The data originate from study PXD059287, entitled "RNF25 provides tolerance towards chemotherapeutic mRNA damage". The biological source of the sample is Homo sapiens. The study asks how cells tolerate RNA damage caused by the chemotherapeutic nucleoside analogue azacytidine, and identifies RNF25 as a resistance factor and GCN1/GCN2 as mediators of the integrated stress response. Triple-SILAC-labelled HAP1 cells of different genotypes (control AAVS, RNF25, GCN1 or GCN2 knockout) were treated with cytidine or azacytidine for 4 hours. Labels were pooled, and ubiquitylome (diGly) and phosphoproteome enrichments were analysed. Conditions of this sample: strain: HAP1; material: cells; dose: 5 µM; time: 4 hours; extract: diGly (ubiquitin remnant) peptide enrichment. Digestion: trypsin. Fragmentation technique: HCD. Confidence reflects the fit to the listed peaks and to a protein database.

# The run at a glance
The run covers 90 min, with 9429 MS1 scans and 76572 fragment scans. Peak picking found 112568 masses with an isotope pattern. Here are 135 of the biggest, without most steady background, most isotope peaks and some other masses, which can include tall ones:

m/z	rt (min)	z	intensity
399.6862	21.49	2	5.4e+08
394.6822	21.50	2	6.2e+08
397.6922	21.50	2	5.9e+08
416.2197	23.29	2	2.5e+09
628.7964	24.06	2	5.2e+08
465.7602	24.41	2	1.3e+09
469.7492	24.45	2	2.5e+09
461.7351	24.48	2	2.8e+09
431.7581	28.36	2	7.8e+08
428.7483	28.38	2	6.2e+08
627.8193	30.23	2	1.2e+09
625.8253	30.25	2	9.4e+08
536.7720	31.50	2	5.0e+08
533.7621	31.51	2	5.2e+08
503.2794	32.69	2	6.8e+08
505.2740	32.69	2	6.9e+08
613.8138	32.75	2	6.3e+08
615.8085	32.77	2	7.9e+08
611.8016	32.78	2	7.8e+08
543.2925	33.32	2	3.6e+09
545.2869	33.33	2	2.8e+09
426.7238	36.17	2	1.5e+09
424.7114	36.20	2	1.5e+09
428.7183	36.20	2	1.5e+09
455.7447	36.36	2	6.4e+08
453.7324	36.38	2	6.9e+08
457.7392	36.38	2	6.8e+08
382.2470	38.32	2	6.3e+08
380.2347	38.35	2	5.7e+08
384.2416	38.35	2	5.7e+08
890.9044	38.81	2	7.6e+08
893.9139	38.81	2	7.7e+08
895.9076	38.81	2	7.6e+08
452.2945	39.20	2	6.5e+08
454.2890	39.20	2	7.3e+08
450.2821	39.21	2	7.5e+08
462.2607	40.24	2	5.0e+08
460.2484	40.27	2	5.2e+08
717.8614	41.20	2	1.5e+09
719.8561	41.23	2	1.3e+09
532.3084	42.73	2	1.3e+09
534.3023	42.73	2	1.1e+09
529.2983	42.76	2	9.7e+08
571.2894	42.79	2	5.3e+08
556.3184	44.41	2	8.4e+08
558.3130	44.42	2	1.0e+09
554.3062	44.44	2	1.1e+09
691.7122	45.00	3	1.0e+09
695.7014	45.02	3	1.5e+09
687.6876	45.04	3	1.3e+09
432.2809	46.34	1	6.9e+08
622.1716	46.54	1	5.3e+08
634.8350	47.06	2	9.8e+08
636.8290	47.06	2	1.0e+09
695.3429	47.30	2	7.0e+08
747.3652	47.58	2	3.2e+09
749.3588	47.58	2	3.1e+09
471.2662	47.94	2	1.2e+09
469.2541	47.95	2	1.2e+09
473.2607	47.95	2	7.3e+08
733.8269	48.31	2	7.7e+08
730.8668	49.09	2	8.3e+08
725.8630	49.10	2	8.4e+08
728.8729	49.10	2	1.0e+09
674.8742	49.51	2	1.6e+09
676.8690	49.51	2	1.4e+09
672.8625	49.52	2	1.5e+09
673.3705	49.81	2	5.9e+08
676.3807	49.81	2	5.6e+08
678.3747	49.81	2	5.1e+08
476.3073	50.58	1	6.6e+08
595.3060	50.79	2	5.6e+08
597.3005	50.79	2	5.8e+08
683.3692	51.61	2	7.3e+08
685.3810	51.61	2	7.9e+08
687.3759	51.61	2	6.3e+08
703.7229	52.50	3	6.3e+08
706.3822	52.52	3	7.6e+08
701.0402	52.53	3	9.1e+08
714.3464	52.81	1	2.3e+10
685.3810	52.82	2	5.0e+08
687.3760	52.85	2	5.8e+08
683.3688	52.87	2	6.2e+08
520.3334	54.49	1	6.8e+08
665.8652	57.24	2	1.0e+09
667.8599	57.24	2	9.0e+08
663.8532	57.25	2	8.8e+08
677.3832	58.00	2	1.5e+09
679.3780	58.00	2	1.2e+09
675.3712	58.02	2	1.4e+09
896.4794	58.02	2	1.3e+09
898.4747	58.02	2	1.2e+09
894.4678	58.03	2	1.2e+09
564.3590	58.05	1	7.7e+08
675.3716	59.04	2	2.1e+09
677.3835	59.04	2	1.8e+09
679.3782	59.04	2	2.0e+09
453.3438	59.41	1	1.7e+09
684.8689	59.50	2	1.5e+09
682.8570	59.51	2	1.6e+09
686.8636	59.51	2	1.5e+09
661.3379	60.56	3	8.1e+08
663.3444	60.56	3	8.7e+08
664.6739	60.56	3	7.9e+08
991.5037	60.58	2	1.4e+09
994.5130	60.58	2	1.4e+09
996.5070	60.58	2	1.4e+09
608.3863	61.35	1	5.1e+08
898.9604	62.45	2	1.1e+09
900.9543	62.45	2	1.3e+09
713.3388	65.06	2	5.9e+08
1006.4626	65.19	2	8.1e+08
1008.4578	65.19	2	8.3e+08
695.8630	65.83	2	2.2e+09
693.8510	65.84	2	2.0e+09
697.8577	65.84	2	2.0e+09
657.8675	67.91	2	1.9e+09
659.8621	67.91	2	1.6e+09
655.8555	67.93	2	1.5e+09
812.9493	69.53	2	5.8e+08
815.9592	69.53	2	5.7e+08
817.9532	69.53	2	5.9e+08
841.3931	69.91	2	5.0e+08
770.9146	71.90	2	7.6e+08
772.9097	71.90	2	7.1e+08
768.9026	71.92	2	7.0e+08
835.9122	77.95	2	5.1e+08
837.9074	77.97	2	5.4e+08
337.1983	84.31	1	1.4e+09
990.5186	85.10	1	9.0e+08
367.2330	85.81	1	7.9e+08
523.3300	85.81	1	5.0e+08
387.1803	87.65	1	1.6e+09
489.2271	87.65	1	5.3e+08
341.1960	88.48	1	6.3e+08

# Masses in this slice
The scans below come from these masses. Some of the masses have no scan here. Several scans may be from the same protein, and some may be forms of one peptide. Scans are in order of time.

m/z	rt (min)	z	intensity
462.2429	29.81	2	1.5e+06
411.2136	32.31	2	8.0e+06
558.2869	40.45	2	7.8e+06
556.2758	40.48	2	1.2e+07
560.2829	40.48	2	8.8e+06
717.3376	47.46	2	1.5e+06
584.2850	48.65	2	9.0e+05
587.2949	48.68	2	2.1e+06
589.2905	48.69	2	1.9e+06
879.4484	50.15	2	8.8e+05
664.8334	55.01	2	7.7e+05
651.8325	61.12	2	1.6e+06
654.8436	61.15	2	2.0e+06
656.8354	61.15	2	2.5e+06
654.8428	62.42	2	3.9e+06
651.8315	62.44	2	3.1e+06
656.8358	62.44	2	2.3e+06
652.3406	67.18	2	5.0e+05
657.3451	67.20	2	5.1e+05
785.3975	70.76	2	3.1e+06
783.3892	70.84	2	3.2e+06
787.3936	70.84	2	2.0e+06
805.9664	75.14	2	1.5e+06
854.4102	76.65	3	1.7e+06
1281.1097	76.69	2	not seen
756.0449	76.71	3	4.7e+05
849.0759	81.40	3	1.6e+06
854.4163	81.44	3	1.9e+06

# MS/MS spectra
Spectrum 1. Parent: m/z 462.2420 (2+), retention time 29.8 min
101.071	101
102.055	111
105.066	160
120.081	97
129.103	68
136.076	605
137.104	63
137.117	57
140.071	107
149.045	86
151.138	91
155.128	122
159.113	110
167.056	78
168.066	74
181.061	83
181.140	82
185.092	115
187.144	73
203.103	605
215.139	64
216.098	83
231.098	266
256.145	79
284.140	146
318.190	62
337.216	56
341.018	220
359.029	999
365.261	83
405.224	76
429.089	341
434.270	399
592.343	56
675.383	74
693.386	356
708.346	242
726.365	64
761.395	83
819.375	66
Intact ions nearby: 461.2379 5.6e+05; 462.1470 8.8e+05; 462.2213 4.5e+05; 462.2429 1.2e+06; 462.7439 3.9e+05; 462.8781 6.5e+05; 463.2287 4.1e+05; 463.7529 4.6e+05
Proposed sequence: TETGTPWK[+4.0251]
P(correct): 0.99
Close rivals: n/a
Protein: Oxysterol-binding protein-related protein 11 (OSBPL11, Q9BXB4)
Ions assigned:
- 203.103: a2
- 434.270: y3
- 693.386: y6
- 231.098: b2
- 102.055: imm. E
- 151.138: y1
- 675.383: y6-H2O
- 337.216: y2
- 592.343: y5

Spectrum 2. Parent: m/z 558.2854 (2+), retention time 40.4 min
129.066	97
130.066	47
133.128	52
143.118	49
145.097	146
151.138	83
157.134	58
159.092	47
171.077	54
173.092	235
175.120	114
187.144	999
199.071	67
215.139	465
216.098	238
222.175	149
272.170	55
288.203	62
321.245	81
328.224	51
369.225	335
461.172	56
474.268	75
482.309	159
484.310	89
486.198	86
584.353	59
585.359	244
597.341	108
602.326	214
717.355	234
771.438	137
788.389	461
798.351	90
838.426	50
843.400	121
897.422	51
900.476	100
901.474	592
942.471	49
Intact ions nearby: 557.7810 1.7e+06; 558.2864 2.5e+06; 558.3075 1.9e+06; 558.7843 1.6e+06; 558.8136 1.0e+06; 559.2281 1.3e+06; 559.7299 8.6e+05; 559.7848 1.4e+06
Proposed sequence: TNEWTYVAK[+4.0251]
P(correct): 0.99
Close rivals: n/a
Protein: Kelch-like protein 13 (KLHL13, Q9P2N7)
Ions assigned:
- 585.359: y5
- 216.098: b2
- 222.175: y2
- 771.438: y6
- 900.476: y7
- 484.310: y4
- 151.138: y1
- 321.245: y3
- 199.071: b2-NH3
- 133.128: y1-H2O
- 159.092: imm. W

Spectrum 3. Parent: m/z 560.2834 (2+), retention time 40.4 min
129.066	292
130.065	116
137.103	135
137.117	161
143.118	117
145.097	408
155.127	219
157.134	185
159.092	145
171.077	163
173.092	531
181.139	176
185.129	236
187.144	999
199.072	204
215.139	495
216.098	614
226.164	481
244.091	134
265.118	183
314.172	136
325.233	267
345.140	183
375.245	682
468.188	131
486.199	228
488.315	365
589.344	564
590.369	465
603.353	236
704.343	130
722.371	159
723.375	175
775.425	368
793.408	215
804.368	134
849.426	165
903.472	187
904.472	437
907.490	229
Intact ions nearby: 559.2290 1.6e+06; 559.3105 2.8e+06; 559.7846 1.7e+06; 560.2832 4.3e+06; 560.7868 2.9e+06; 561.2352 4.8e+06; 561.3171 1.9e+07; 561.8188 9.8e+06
Against scan 2, the neutral mass is about 4.00 Da heavier. The peaks in common include scan 2's b2. Moved by the same mass: scan 2's y2 to 226.164, y3 to 325.233, y5 to 589.344, y6 to 775.425, y7 to 904.472.
Proposed sequence: TNEWTYVAK[+8.0142]
P(correct): 0.99
Close rivals: n/a
Protein: Kelch-like protein 13 (KLHL13, Q9P2N7)
Ions assigned:
- 216.098: b2
- 589.344: y5
- 226.164: y2
- 904.472: y7
- 775.425: y6
- 325.233: y3
- 155.127: y1
- 199.072: b2-NH3
- 345.140: b3
- 137.117: y1-H2O
- 159.092: imm. W

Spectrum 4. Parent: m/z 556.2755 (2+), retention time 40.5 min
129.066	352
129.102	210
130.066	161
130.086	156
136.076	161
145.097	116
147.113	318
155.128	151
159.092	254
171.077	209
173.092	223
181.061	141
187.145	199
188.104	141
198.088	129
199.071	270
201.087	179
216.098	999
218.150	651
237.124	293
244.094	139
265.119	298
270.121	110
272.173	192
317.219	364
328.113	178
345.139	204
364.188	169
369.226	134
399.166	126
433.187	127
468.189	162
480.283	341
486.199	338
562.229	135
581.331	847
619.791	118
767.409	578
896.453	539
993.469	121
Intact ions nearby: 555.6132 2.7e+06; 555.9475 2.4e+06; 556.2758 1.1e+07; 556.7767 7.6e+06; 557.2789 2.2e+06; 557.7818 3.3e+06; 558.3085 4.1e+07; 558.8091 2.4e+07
Against scan 2, this peptide measures about 4.02 Da lighter. Shared peaks include that scan's b2. Shifted by that mass: that scan's y1 to 147.113, y2 to 218.150, y3 to 317.219, y4 to 480.283, y5 to 581.331.
Proposed sequence: TNEWTYVAK
P(correct): 0.99
Close rivals: n/a
Protein: Kelch-like protein 13 (KLHL13, Q9P2N7)
Ions assigned:
- 216.098: b2
- 581.331: y5
- 218.150: y2
- 767.409: y6
- 896.453: y7
- 317.219: y3
- 480.283: y4
- 147.113: y1
- 265.119: int TY
- 237.124: int TY-CO
- 199.071: b2-NH3
- 159.092: imm. W
- 129.102: y1-H2O
- 345.139: b3
- 328.113: b3-NH3
- 364.188: int TYV
- 136.076: imm. Y
- 130.086: y1-NH3
- 188.104: a2
- 244.094: int NE
- 198.088: b2-H2O
- 993.469: y8-NH3

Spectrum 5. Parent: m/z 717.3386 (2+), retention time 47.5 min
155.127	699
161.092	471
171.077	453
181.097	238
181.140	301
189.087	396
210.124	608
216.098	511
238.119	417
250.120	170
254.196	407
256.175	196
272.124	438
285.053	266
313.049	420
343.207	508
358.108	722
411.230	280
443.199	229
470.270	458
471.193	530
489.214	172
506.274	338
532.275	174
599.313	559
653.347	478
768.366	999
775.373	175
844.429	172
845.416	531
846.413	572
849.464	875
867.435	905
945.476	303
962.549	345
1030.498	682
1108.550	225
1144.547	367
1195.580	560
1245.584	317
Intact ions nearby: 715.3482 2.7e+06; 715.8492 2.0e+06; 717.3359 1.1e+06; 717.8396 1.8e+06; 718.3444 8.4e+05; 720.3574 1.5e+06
Proposed sequence: STTNYVDFYSTK[+8.0142]
P(correct): 0.99
Close rivals: n/a
Protein: Plakophilin-4 (PKP4, Q99569)
Ions assigned:
- 768.366: y6
- 867.435: y7
- 155.127: y1
- 1030.498: y8
- 216.098: int TN
- 343.207: y3
- 161.092: a2
- 171.077: b2-H2O
- 272.124: b3-H2O
- 189.087: b2
- 1144.547: y9
- 506.274: y4
- 1245.584: y10
- 256.175: y2

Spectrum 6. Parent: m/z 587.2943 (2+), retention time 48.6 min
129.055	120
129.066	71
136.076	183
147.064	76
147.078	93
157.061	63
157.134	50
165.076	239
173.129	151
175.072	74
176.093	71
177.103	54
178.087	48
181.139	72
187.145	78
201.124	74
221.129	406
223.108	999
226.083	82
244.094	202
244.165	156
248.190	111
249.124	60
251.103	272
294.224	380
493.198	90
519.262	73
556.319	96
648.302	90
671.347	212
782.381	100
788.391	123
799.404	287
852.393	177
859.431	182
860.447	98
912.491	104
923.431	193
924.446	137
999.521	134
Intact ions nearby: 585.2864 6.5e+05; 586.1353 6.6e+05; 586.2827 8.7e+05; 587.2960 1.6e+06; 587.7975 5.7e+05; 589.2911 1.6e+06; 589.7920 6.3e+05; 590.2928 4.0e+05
Proposed sequence: SSSLQDFDIR[+6.0201]
P(correct): 0.99
Close rivals: n/a
Protein: DNA polymerase epsilon catalytic subunit A (POLE, Q07864)
Ions assigned:
- 294.224: y2
- 799.404: y6
- 671.347: y5
- 244.094: b3-H2O
- 999.521: y8
- 912.491: y7
- 782.381: y6-NH3
- 556.319: y4
- 147.078: a2
- 175.072: b2
- 181.139: y1
- 157.061: b2-H2O

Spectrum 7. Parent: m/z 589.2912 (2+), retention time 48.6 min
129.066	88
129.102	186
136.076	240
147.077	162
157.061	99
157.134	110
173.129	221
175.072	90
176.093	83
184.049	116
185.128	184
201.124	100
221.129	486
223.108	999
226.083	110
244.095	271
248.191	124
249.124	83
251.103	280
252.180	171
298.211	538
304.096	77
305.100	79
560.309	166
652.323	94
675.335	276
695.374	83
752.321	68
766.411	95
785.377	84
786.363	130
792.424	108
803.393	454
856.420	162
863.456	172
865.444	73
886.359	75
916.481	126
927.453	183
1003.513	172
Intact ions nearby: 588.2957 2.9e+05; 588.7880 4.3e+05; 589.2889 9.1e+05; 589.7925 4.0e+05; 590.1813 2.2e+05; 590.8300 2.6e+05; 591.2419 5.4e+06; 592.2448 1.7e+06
Compared with scan 6, this peptide measures about 3.99 Da heavier. Shared peaks include that scan's b2. Moved by the same mass: scan 6's y1 to 185.128, y2 to 298.211, y4 to 560.309, y5 to 675.335, y6 to 803.393.
Proposed sequence: SSSLQDFDIR[+10.0083]
P(correct): 0.99
Close rivals: n/a
Protein: DNA polymerase epsilon catalytic subunit A (POLE, Q07864)
Ions assigned:
- 298.211: y2
- 803.393: y6
- 675.335: y5
- 244.095: b3-H2O
- 185.128: y1
- 1003.513: y8
- 560.309: y4
- 147.077: a2
- 786.363: y6-NH3
- 916.481: y7
- 157.061: b2-H2O
- 175.072: b2
- 785.377: y6-H2O

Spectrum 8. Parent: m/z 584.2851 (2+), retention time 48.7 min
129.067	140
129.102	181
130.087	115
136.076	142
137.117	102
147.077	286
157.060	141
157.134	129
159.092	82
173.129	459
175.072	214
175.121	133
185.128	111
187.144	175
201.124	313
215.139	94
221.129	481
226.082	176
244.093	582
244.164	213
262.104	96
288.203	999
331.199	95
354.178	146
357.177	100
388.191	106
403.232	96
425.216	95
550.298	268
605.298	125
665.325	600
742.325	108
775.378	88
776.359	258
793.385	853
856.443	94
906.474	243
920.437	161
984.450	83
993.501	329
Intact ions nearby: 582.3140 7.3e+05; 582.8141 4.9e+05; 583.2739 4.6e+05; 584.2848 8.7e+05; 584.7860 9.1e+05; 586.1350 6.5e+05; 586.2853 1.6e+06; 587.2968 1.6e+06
Against scan 6, this peptide measures about 6.02 Da lighter. Shared peaks include scan 6's b2. Moved by the same mass: that scan's y1 to 175.121, y2 to 288.203, y4 to 550.298, y5 to 665.325, y6 to 793.385.
Proposed sequence: SSSLQDFDIR
P(correct): 0.99
Close rivals: n/a
Protein: DNA polymerase epsilon catalytic subunit A (POLE, Q07864)
Ions assigned:
- 288.203: y2
- 793.385: y6
- 665.325: y5
- 244.093: b3-H2O
- 173.129: int SL-CO
- 993.501: y8
- 201.124: int SL
- 147.077: a2
- 550.298: y4
- 776.359: y6-NH3
- 906.474: y7
- 175.072: b2
- 157.060: b2-H2O
- 175.121: y1
- 388.191: y6-H2O++
- 357.177: b4-H2O
- 262.104: b3
- 403.232: y3
- 775.378: y6-H2O

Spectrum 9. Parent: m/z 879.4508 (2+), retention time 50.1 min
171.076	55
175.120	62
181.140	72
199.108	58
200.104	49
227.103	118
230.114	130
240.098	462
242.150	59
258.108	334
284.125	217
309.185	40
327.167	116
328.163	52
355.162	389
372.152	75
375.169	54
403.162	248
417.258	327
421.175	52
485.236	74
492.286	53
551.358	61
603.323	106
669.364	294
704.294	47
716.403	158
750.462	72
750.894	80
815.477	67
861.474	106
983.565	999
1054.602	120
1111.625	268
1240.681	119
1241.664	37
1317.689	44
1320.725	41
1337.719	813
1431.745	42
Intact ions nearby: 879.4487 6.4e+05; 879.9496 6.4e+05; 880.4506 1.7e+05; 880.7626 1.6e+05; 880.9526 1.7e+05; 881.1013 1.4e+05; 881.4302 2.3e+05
Proposed sequence: [+42.0106]-AGSYPEGAPAVLADK[+114.0429]R
P(correct): 0.99
Close rivals: n/a
Protein: tRNA N(3)-cytidine methyltransferase METTL2A (METTL2A, Q96IZ6)
Ions assigned:
- 983.565: y8
- 1337.719: y12
- 240.098: b3-H2O
- 355.162: int PEGA
- 258.108: b3
- 417.258: y2
- 669.364: y12++
- 1111.625: y10
- 403.162: b4-H2O
- 284.125: int PEG
- 716.403: y5
- 230.114: a3
- 1054.602: y9
- 1240.681: y11
- 227.103: int PE
- 603.323: y4
- 750.894: y13++
- 815.477: y6
- 175.120: y1
- 199.108: int PE-CO
- 171.076: b2
- 492.286: y8++
- 421.175: b4
- 704.294: b7

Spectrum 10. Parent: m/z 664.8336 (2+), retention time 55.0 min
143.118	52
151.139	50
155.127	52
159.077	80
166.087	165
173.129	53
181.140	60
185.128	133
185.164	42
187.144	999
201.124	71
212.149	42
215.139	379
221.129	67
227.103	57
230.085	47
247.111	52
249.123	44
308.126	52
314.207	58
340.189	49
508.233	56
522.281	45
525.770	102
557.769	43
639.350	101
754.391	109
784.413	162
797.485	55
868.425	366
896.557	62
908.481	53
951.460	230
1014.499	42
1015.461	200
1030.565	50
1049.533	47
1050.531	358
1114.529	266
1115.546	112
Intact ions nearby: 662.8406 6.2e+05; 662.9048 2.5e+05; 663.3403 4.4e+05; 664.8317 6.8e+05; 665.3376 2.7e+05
Proposed sequence: TIVM[+15.9949]NDC[+125.0477]IIR[+10.0083]
P(correct): 0.90
Close rivals: n/a
Protein: Dynactin subunit 5 (DCTN5, Q9BTE1)
Ions assigned:
- 187.144: a2
- 215.139: b2
- 868.425: y6
- 1050.531: y8-CH4SO
- 1114.529: y8
- 951.460: y7-CH4SO
- 1015.461: y7
- 185.128: y1
- 525.770: y8-CH4SO++
- 639.350: y4
- 314.207: b3
- 508.233: y7++
- 247.111: int VM[+15.9949]
- 557.769: y8++

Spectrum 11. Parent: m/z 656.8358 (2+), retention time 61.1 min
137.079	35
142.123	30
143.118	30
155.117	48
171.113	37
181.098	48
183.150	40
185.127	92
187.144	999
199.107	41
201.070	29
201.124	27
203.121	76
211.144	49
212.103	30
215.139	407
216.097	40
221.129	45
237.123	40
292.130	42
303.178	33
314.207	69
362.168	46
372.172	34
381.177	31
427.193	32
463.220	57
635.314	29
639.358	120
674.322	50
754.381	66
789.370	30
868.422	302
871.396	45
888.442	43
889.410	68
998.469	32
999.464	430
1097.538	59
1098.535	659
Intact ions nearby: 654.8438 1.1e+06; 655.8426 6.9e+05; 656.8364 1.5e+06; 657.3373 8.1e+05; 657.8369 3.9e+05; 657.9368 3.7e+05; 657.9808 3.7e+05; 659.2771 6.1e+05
Relative to scan 10, this peptide measures about 16.00 Da lighter. The peaks in common include scan 10's b2, b3, y1, y4 and y6. Moved by the same mass: scan 10's y7 to 999.464, y8 to 1098.535.
Proposed sequence: TIVMNDC[+125.0477]IIR[+10.0083]
P(correct): 0.90
Close rivals: n/a
Protein: Dynactin subunit 5 (DCTN5, Q9BTE1)
Ions assigned:
- 187.144: a2
- 1098.535: y8
- 999.464: y7
- 215.139: b2
- 868.422: y6
- 639.358: y4
- 185.127: y1
- 314.207: b3
- 754.381: y5
- 674.322: b6

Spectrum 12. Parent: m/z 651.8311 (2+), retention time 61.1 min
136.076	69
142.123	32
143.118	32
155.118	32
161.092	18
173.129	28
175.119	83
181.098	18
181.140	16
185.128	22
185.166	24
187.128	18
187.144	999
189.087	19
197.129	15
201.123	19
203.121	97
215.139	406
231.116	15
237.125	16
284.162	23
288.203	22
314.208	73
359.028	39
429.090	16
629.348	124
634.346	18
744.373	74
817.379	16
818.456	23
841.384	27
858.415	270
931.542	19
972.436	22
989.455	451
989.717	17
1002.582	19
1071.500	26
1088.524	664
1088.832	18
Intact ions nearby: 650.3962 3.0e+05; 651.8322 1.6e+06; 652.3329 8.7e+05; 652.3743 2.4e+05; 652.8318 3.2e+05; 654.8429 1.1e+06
Against scan 11, this peptide measures about 10.01 Da lighter. The peaks in common include scan 11's b2 and b3. Moved by the same mass: that scan's y1 to 175.119, y4 to 629.348, y5 to 744.373, y6 to 858.415, y7 to 989.455.
Proposed sequence: TIVMNDC[+125.0477]IIR
P(correct): 0.90
Close rivals: n/a
Protein: Dynactin subunit 5 (DCTN5, Q9BTE1)
Ions assigned:
- 187.144: a2
- 1088.524: y8
- 989.455: y7
- 215.139: b2
- 858.415: y6
- 629.348: y4
- 203.121: int VM-CO
- 175.119: y1
- 744.373: y5
- 314.208: b3
- 841.384: y6-NH3
- 1071.500: y8-NH3
- 288.203: y2
- 972.436: y7-NH3
- 231.116: int VM
- 197.129: b2-H2O

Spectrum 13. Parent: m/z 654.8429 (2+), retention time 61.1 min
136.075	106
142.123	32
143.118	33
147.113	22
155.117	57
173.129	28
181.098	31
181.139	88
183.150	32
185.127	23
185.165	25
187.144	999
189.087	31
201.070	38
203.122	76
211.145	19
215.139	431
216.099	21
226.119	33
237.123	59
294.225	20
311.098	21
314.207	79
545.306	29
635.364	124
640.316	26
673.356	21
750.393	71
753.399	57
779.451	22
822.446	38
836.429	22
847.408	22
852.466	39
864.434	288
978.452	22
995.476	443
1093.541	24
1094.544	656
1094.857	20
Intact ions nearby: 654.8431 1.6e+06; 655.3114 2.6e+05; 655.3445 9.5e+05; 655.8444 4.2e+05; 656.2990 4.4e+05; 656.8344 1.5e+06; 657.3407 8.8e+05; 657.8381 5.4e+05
Against scan 12, the neutral mass is about 6.02 Da heavier. Recurring here: that scan's b2 and b3. Shifted by that mass: scan 12's y1 to 181.139, y2 to 294.225, y4 to 635.364, y5 to 750.393, y6 to 864.434.
Proposed sequence: TIVMNDC[+125.0477]IIR[+6.0201]
P(correct): 0.90
Close rivals: n/a
Protein: Dynactin subunit 5 (DCTN5, Q9BTE1)
Ions assigned:
- 187.144: a2
- 1094.544: y8
- 995.476: y7
- 215.139: b2
- 864.434: y6
- 635.364: y4
- 181.139: y1
- 314.207: b3
- 750.393: y5
- 847.408: y6-NH3
- 978.452: y7-NH3
- 294.225: y2

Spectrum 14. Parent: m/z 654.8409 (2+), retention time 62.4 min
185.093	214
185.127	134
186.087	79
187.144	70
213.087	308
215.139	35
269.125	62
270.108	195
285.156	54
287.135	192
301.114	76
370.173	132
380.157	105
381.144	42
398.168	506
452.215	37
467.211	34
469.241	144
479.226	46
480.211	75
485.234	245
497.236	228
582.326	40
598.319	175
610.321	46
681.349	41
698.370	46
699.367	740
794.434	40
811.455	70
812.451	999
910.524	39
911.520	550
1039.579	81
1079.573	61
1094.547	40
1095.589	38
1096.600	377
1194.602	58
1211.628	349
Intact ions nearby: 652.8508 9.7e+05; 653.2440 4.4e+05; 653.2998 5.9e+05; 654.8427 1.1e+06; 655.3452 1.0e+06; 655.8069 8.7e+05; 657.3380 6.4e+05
Proposed sequence: unknown

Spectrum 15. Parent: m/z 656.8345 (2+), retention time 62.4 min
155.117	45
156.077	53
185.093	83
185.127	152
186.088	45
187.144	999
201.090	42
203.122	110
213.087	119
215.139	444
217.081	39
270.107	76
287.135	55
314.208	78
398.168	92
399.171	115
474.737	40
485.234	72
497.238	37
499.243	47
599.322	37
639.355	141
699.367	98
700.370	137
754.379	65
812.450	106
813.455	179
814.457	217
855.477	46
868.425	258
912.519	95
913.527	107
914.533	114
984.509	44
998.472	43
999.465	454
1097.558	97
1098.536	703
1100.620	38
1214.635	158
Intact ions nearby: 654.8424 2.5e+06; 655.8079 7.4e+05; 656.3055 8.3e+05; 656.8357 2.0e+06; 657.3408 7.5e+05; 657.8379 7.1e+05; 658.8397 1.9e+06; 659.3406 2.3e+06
The same precursor as scan 11. The peaks in common include scan 11's b2, b3, y1, y4, y5, y6, y7 and y8.
Proposed sequence: TIVMNDC[+125.0477]IIR[+10.0083]
P(correct): 0.90
Close rivals: n/a
Protein: Dynactin subunit 5 (DCTN5, Q9BTE1)
Ions assigned:
- 187.144: a2
- 1098.536: y8
- 999.465: y7
- 215.139: b2
- 868.425: y6
- 185.127: y1
- 639.355: y4
- 314.208: b3
- 754.379: y5

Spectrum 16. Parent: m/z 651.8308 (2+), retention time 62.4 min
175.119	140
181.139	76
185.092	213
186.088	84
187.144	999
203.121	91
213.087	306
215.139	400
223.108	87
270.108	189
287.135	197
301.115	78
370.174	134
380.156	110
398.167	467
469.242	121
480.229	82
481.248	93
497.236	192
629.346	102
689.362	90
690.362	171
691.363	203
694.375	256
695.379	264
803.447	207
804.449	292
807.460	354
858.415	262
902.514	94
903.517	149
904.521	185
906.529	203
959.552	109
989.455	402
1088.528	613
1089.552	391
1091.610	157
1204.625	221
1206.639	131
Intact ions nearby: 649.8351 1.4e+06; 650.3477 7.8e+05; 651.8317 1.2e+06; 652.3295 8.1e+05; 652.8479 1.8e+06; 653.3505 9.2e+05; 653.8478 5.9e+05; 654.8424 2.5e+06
Same precursor as scan 12. Shared peaks include scan 12's b2, y1, y4, y6, y7 and y8.
Proposed sequence: TIVMNDC[+125.0477]IIR
P(correct): 0.90
Close rivals: n/a
Protein: Dynactin subunit 5 (DCTN5, Q9BTE1)
Ions assigned:
- 187.144: a2
- 1088.528: y8
- 989.455: y7
- 215.139: b2
- 858.415: y6
- 175.119: y1
- 629.346: y4

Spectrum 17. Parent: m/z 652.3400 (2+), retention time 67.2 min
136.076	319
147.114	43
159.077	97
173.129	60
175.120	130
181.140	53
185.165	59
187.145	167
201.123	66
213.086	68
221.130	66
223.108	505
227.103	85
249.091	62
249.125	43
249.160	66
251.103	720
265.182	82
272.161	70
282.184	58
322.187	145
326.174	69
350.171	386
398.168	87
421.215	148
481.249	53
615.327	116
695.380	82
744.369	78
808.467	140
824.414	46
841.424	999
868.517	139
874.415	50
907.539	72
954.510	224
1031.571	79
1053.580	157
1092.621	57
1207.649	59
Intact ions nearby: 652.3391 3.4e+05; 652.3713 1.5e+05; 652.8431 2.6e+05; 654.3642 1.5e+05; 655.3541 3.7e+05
Proposed sequence: SYVLPEVIC[+125.0477]R
P(correct): 0.90
Close rivals: n/a
Protein: DNA polymerase epsilon catalytic subunit A (POLE, Q07864)
Ions assigned:
- 841.424: y6
- 251.103: b2
- 223.108: a2
- 350.171: b3
- 136.076: imm. Y
- 954.510: y7
- 1053.580: y8
- 421.215: y6++
- 175.120: y1
- 615.327: y4
- 227.103: int PE
- 744.369: y5
- 326.174: int PEV

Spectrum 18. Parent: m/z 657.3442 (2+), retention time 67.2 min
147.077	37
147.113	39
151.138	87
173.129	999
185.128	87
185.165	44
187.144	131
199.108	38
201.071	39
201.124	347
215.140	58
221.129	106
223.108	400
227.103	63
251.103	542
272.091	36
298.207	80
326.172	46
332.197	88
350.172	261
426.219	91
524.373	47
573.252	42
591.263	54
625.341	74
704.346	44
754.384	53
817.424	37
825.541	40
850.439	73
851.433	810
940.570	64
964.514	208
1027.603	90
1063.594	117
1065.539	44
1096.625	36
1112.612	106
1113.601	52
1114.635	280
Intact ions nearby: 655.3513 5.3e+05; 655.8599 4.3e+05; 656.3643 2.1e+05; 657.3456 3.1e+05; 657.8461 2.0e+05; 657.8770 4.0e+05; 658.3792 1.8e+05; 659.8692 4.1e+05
Against scan 17, the neutral mass is about 10.01 Da heavier. The peaks in common include that scan's b2 and b3. Shifted by that mass, divided by the ion's charge: scan 17's y1 to 185.128, y4 to 625.341, y5 to 754.384, y6 to 851.433, y6++ to 426.219.
Proposed sequence: SYVLPEVIC[+125.0477]R[+10.0083]
P(correct): 0.90
Close rivals: n/a
Protein: DNA polymerase epsilon catalytic subunit A (POLE, Q07864)
Ions assigned:
- 851.433: y6
- 251.103: b2
- 223.108: a2
- 350.172: b3
- 964.514: y7
- 1063.594: y8
- 426.219: y6++
- 185.128: y1
- 625.341: y4
- 227.103: int PE
- 754.384: y5
- 326.172: int PEV
- 199.108: int PE-CO

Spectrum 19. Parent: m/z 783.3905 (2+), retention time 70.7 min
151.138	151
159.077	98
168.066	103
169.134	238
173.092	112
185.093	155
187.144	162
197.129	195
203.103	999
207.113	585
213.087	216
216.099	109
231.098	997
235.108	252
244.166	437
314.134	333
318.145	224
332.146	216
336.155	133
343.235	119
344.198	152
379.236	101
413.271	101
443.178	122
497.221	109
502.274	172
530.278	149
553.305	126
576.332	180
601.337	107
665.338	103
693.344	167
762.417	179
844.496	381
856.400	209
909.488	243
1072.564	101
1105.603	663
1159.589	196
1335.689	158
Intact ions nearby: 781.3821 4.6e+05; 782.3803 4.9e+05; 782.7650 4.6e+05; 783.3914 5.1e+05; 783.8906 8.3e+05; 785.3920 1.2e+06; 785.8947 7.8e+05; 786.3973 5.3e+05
Proposed sequence: SFTASC[+125.0477]PVSAFVPK
P(correct): 0.90
Close rivals: n/a
Protein: Oxaloacetate tautomerase FAHD1, mitochondrial (FAHD1, Q6P587)
Ions assigned:
- 207.113: a2
- 244.166: y2
- 844.496: y8
- 235.108: b2
- 318.145: b3-H2O
- 1159.589: y10
- 344.198: int FVP
- 336.155: b3
- 343.235: y3
- 601.337: int PVSAFV
- 1072.564: y9

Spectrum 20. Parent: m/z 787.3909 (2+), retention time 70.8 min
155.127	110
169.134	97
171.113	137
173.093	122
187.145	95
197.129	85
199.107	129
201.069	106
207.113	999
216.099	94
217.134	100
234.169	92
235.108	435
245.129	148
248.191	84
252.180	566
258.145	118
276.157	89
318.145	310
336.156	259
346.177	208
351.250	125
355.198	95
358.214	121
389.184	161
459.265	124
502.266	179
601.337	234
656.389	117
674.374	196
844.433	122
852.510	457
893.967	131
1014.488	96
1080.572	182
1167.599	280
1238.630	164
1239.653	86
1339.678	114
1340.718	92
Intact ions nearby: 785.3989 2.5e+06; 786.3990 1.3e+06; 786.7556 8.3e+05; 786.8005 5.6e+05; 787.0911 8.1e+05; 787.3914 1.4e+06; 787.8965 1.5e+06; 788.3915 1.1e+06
Compared with scan 19, the neutral mass is about 8.00 Da heavier. Recurring here: scan 19's b2 and b3. Moved by the same mass: that scan's y8 to 852.510, y9 to 1080.572, y10 to 1167.599.
Proposed sequence: SFTASC[+125.0477]PVSAFVPK[+8.0142]
P(correct): 0.90
Close rivals: n/a
Protein: Oxaloacetate tautomerase FAHD1, mitochondrial (FAHD1, Q6P587)
Ions assigned:
- 207.113: a2
- 252.180: y2
- 852.510: y8
- 235.108: b2
- 318.145: b3-H2O
- 1167.599: y10
- 336.156: b3
- 601.337: int PVSAFV
- 1080.572: y9
- 502.266: int PVSAF
- 1238.630: y11
- 389.184: b4-H2O
- 351.250: y3
- 173.093: int TA
- 258.145: int VSA
- 656.389: y6
- 1339.678: y12
- 155.127: y1
- 169.134: int PV-CO
- 355.198: int PVSA
- 234.169: y2-H2O
- 197.129: int PV

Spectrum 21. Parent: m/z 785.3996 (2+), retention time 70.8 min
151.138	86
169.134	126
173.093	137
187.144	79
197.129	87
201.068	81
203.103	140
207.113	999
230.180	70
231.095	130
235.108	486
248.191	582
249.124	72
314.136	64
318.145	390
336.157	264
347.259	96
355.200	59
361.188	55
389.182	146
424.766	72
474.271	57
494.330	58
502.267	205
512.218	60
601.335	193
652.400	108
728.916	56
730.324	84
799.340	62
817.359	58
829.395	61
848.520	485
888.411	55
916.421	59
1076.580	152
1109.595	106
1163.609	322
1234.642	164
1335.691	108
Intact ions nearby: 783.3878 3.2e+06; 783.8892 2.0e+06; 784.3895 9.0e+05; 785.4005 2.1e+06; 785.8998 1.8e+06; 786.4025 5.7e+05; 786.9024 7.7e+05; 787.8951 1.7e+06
Against scan 19, this peptide measures about 4.02 Da heavier. Shared peaks include scan 19's b2 and b3. Shifted by that mass: that scan's y2 to 248.191, y3 to 347.259, y8 to 848.520, y9 to 1076.580, y10 to 1163.609.
Proposed sequence: SFTASC[+125.0477]PVSAFVPK[+4.0251]
P(correct): 0.90
Close rivals: n/a
Protein: Oxaloacetate tautomerase FAHD1, mitochondrial (FAHD1, Q6P587)
Ions assigned:
- 207.113: a2
- 248.191: y2
- 235.108: b2
- 848.520: y8
- 318.145: b3-H2O
- 1163.609: y10
- 336.157: b3
- 502.267: int PVSAF
- 601.335: int PVSAFV
- 1234.642: y11
- 1076.580: y9
- 389.182: b4-H2O
- 173.093: int TA
- 169.134: int PV-CO
- 1335.691: y12
- 652.400: y6
- 347.259: y3
- 197.129: int PV
- 151.138: y1
- 424.766: y8++
- 249.124: int FT
- 230.180: y2-H2O
- 512.218: int SC[+125.0477]PV
- 355.200: int PVSA
- 494.330: y4

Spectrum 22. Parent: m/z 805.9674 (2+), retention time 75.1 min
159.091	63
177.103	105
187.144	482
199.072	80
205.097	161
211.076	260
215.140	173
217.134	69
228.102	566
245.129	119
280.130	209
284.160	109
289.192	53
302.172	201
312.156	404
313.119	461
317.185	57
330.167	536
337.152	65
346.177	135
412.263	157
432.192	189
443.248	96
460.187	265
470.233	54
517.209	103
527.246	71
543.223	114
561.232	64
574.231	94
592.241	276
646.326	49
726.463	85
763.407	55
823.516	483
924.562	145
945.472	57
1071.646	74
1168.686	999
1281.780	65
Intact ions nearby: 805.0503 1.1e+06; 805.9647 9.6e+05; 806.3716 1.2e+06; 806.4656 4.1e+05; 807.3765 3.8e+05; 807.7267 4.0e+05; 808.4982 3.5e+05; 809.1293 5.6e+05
Proposed sequence: [+42.0106]-SSILPFTPPIVK[+114.0429]R
P(correct): 0.99
Close rivals: n/a
Protein: Mothers against decapentaplegic homolog 3 (SMAD3, P84022)
Ions assigned:
- 1168.686: y9
- 330.167: b3
- 823.516: y6
- 312.156: b3-H2O
- 302.172: a3
- 412.263: y6++
- 924.562: y7
- 346.177: int PFT
- 245.129: int PF
- 443.248: b4
- 726.463: y5
- 199.072: b2-H2O
- 1071.646: y8
- 217.134: int PF-CO
- 1281.780: y10

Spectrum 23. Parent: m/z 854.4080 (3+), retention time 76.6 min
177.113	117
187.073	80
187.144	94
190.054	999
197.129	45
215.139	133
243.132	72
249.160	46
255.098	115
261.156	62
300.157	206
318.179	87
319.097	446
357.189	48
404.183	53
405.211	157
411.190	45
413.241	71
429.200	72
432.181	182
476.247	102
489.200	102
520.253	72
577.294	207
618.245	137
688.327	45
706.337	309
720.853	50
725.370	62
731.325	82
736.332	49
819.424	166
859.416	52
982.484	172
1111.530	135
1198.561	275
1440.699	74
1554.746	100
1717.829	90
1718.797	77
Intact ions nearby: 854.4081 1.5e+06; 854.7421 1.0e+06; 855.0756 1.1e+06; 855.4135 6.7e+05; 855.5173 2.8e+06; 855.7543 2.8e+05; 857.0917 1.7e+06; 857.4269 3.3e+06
Proposed sequence: [+42.0106]-M[+15.9949]ELGELLYNK[+114.0429]SEYIETASGNK
P(correct): 0.99
Close rivals: n/a
Protein: Dynactin subunit 5 (DCTN5, Q9BTE1)
Ions assigned:
- 190.054: b1
- 319.097: b2
- 706.337: y7
- 1198.561: y11
- 577.294: y6
- 300.157: int ELG
- 432.181: b3
- 982.484: y9
- 819.424: y8
- 405.211: y4
- 618.245: b5
- 1111.530: y10
- 215.139: int EL-CO
- 255.098: b2-CH4SO
- 489.200: b4
- 476.247: y5
- 1554.746: y13
- 318.179: y3
- 731.325: b6
- 187.073: int GE
- 1440.699: y12
- 429.200: int ELGE
- 520.253: int YNK[+114.0429]
- 243.132: int EL
- 413.241: int LGEL
- 261.156: y2
- 404.183: a3
- 720.853: y12++
- 357.189: int NK[+114.0429]
- 688.327: y7-H2O

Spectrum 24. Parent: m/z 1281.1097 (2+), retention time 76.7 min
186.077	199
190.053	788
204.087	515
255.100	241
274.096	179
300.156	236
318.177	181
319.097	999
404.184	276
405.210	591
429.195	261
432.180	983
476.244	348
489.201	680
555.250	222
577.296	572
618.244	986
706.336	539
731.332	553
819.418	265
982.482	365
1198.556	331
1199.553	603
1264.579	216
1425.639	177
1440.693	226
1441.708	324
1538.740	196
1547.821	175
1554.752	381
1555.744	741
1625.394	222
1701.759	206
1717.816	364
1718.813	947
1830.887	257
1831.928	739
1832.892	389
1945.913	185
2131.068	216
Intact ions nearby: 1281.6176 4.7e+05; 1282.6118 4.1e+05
The same neutral mass as scan 23, in a different charge state and at about the same time. Recurring here: that scan's y5, y6, y7, y8, y9, y11, y12 and y13.
Proposed sequence: [+42.0106]-M[+15.9949]ELGELLYNK[+114.0429]SEYIETASGNK
P(correct): 0.99
Close rivals: n/a
Protein: Dynactin subunit 5 (DCTN5, Q9BTE1)
Ions assigned:
- 319.097: b2
- 618.244: b5
- 432.180: b3
- 190.053: b1
- 489.201: b4
- 1199.553: b20-NH3++
- 405.210: y4
- 577.296: y6
- 731.332: b6
- 706.336: y7
- 1554.752: y13
- 982.482: y9
- 1717.816: y14
- 476.244: y5
- 1198.556: y11
- 1441.708: y12 iso1
- 404.184: a3
- 819.418: y8
- 429.195: int ELGE
- 1830.887: y15
- 300.156: int ELG
- 1440.693: y12
- 318.177: y3

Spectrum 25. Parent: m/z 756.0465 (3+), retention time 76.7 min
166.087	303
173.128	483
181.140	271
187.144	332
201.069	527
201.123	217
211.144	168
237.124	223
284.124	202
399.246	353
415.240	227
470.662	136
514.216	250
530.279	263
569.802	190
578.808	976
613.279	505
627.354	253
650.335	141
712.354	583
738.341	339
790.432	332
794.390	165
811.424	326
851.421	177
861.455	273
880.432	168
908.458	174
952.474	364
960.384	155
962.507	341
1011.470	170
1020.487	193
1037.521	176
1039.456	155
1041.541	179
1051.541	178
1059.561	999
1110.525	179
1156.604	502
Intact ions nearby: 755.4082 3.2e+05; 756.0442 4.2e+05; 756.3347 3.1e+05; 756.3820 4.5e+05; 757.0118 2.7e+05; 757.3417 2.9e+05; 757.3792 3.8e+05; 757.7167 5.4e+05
Proposed sequence: no peptide assigned

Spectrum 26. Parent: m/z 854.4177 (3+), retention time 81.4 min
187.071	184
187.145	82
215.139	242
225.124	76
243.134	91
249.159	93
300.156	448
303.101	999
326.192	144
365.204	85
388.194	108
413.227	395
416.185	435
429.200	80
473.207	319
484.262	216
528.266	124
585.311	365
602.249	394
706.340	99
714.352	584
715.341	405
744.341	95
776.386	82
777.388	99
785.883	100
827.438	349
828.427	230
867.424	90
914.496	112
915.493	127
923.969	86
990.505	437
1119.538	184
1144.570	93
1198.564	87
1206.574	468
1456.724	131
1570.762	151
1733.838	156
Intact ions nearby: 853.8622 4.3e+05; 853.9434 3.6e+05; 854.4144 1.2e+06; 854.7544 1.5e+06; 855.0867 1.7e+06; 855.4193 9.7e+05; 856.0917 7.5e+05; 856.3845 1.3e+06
Proposed sequence: [+42.0106]-M[+15.9949]ELGELLYNKSEYIETASGNK[+114.0429]
P(correct): 0.60
Close rivals: n/a
Protein: Dynactin subunit 5 (DCTN5, Q9BTE1), if the peptide is right
Ions assigned: -

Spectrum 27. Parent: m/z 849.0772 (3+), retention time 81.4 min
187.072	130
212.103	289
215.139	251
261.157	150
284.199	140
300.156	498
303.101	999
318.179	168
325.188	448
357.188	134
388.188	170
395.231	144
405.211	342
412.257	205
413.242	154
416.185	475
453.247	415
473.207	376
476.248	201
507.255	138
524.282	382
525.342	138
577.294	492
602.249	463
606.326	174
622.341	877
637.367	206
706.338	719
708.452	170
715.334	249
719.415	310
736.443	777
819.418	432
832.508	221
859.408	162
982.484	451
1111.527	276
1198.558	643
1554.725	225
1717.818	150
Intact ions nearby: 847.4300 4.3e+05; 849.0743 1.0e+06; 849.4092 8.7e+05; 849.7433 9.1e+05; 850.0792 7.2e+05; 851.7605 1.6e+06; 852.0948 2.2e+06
Relative to scan 23, the neutral mass is about 15.99 Da lighter. Shared peaks include scan 23's y4, y5, y6, y7, y8, y9, y10 and y11. Shifted by that mass: scan 23's b2 to 303.101, b3 to 416.185, b4 to 473.207, b5 to 602.249, b6 to 715.334.
Proposed sequence: [+42.0106]-MELGELLYNK[+114.0429]SEYIETASGNK
P(correct): 0.99
Close rivals: n/a
Protein: Dynactin subunit 5 (DCTN5, Q9BTE1)
Ions assigned:
- 303.101: b2
- 706.338: y7
- 1198.558: y11
- 300.156: int ELG
- 577.294: y6
- 416.185: b3
- 602.249: b5
- 982.484: y9
- 819.418: y8
- 473.207: b4
- 405.211: y4
- 1111.527: y10
- 715.334: b6
- 476.248: y5
- 388.188: a3
- 318.179: y3
- 859.408: y14++
- 413.242: int LGEL
- 261.157: y2
- 1717.818: y14
- 357.188: int NK[+114.0429]
- 187.072: int GE

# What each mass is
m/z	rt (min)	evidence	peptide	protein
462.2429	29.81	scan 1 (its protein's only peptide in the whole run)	TETGTPWK[+4.0251]	OSBPL11 (rests on one peptide)
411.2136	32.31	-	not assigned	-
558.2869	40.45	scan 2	TNEWTYVAK[+4.0251]	KLHL13
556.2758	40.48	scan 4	TNEWTYVAK	KLHL13
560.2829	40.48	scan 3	TNEWTYVAK[+8.0142]	KLHL13
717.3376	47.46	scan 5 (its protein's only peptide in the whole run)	STTNYVDFYSTK[+8.0142]	PKP4 (rests on one peptide)
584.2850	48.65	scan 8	SSSLQDFDIR	POLE
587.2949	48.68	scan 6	SSSLQDFDIR[+6.0201]	POLE
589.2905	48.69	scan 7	SSSLQDFDIR[+10.0083]	POLE
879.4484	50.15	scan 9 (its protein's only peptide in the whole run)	[+42.0106]-AGSYPEGAPAVLADK[+114.0429]R	METTL2A (rests on one peptide)
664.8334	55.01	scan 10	TIVM[+15.9949]NDC[+125.0477]IIR[+10.0083]	DCTN5
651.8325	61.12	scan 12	TIVMNDC[+125.0477]IIR	DCTN5
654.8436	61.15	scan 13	TIVMNDC[+125.0477]IIR[+6.0201]	DCTN5
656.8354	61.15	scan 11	TIVMNDC[+125.0477]IIR[+10.0083]	DCTN5
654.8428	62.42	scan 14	not assigned	-
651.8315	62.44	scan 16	TIVMNDC[+125.0477]IIR	DCTN5
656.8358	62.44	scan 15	TIVMNDC[+125.0477]IIR[+10.0083]	DCTN5
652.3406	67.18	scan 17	SYVLPEVIC[+125.0477]R	POLE
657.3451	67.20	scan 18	SYVLPEVIC[+125.0477]R[+10.0083]	POLE
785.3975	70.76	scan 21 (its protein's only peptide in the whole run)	SFTASC[+125.0477]PVSAFVPK[+4.0251]	FAHD1 (rests on one peptide)
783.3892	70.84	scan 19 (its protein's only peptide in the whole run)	SFTASC[+125.0477]PVSAFVPK	FAHD1 (rests on one peptide)
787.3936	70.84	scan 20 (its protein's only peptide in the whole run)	SFTASC[+125.0477]PVSAFVPK[+8.0142]	FAHD1 (rests on one peptide)
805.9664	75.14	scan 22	[+42.0106]-SSILPFTPPIVK[+114.0429]R	SMAD3
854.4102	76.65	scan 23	[+42.0106]-M[+15.9949]ELGELLYNK[+114.0429]SEYIETASGNK	DCTN5
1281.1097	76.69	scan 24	[+42.0106]-M[+15.9949]ELGELLYNK[+114.0429]SEYIETASGNK	DCTN5
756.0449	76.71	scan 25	not assigned	-
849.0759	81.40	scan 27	[+42.0106]-MELGELLYNK[+114.0429]SEYIETASGNK	DCTN5
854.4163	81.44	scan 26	[+42.0106]-M[+15.9949]ELGELLYNKSEYIETASGNK[+114.0429] (uncertain)	DCTN5, if the peptide is right

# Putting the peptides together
- Scans 6, 7, 8, 17 and 18: 2 peptides of DNA polymerase epsilon catalytic subunit A (POLE, Q07864). These scans cover residues 1116-1125 and 2150-2159 of its 2286 residues.
- Scans 10, 11, 12, 13, 15, 16, 23, 24 and 27: 2 peptides of Dynactin subunit 5 (DCTN5, Q9BTE1). These scans cover residues 1-21 and 40-49 of its 182 residues. Scan 26 may belong here too.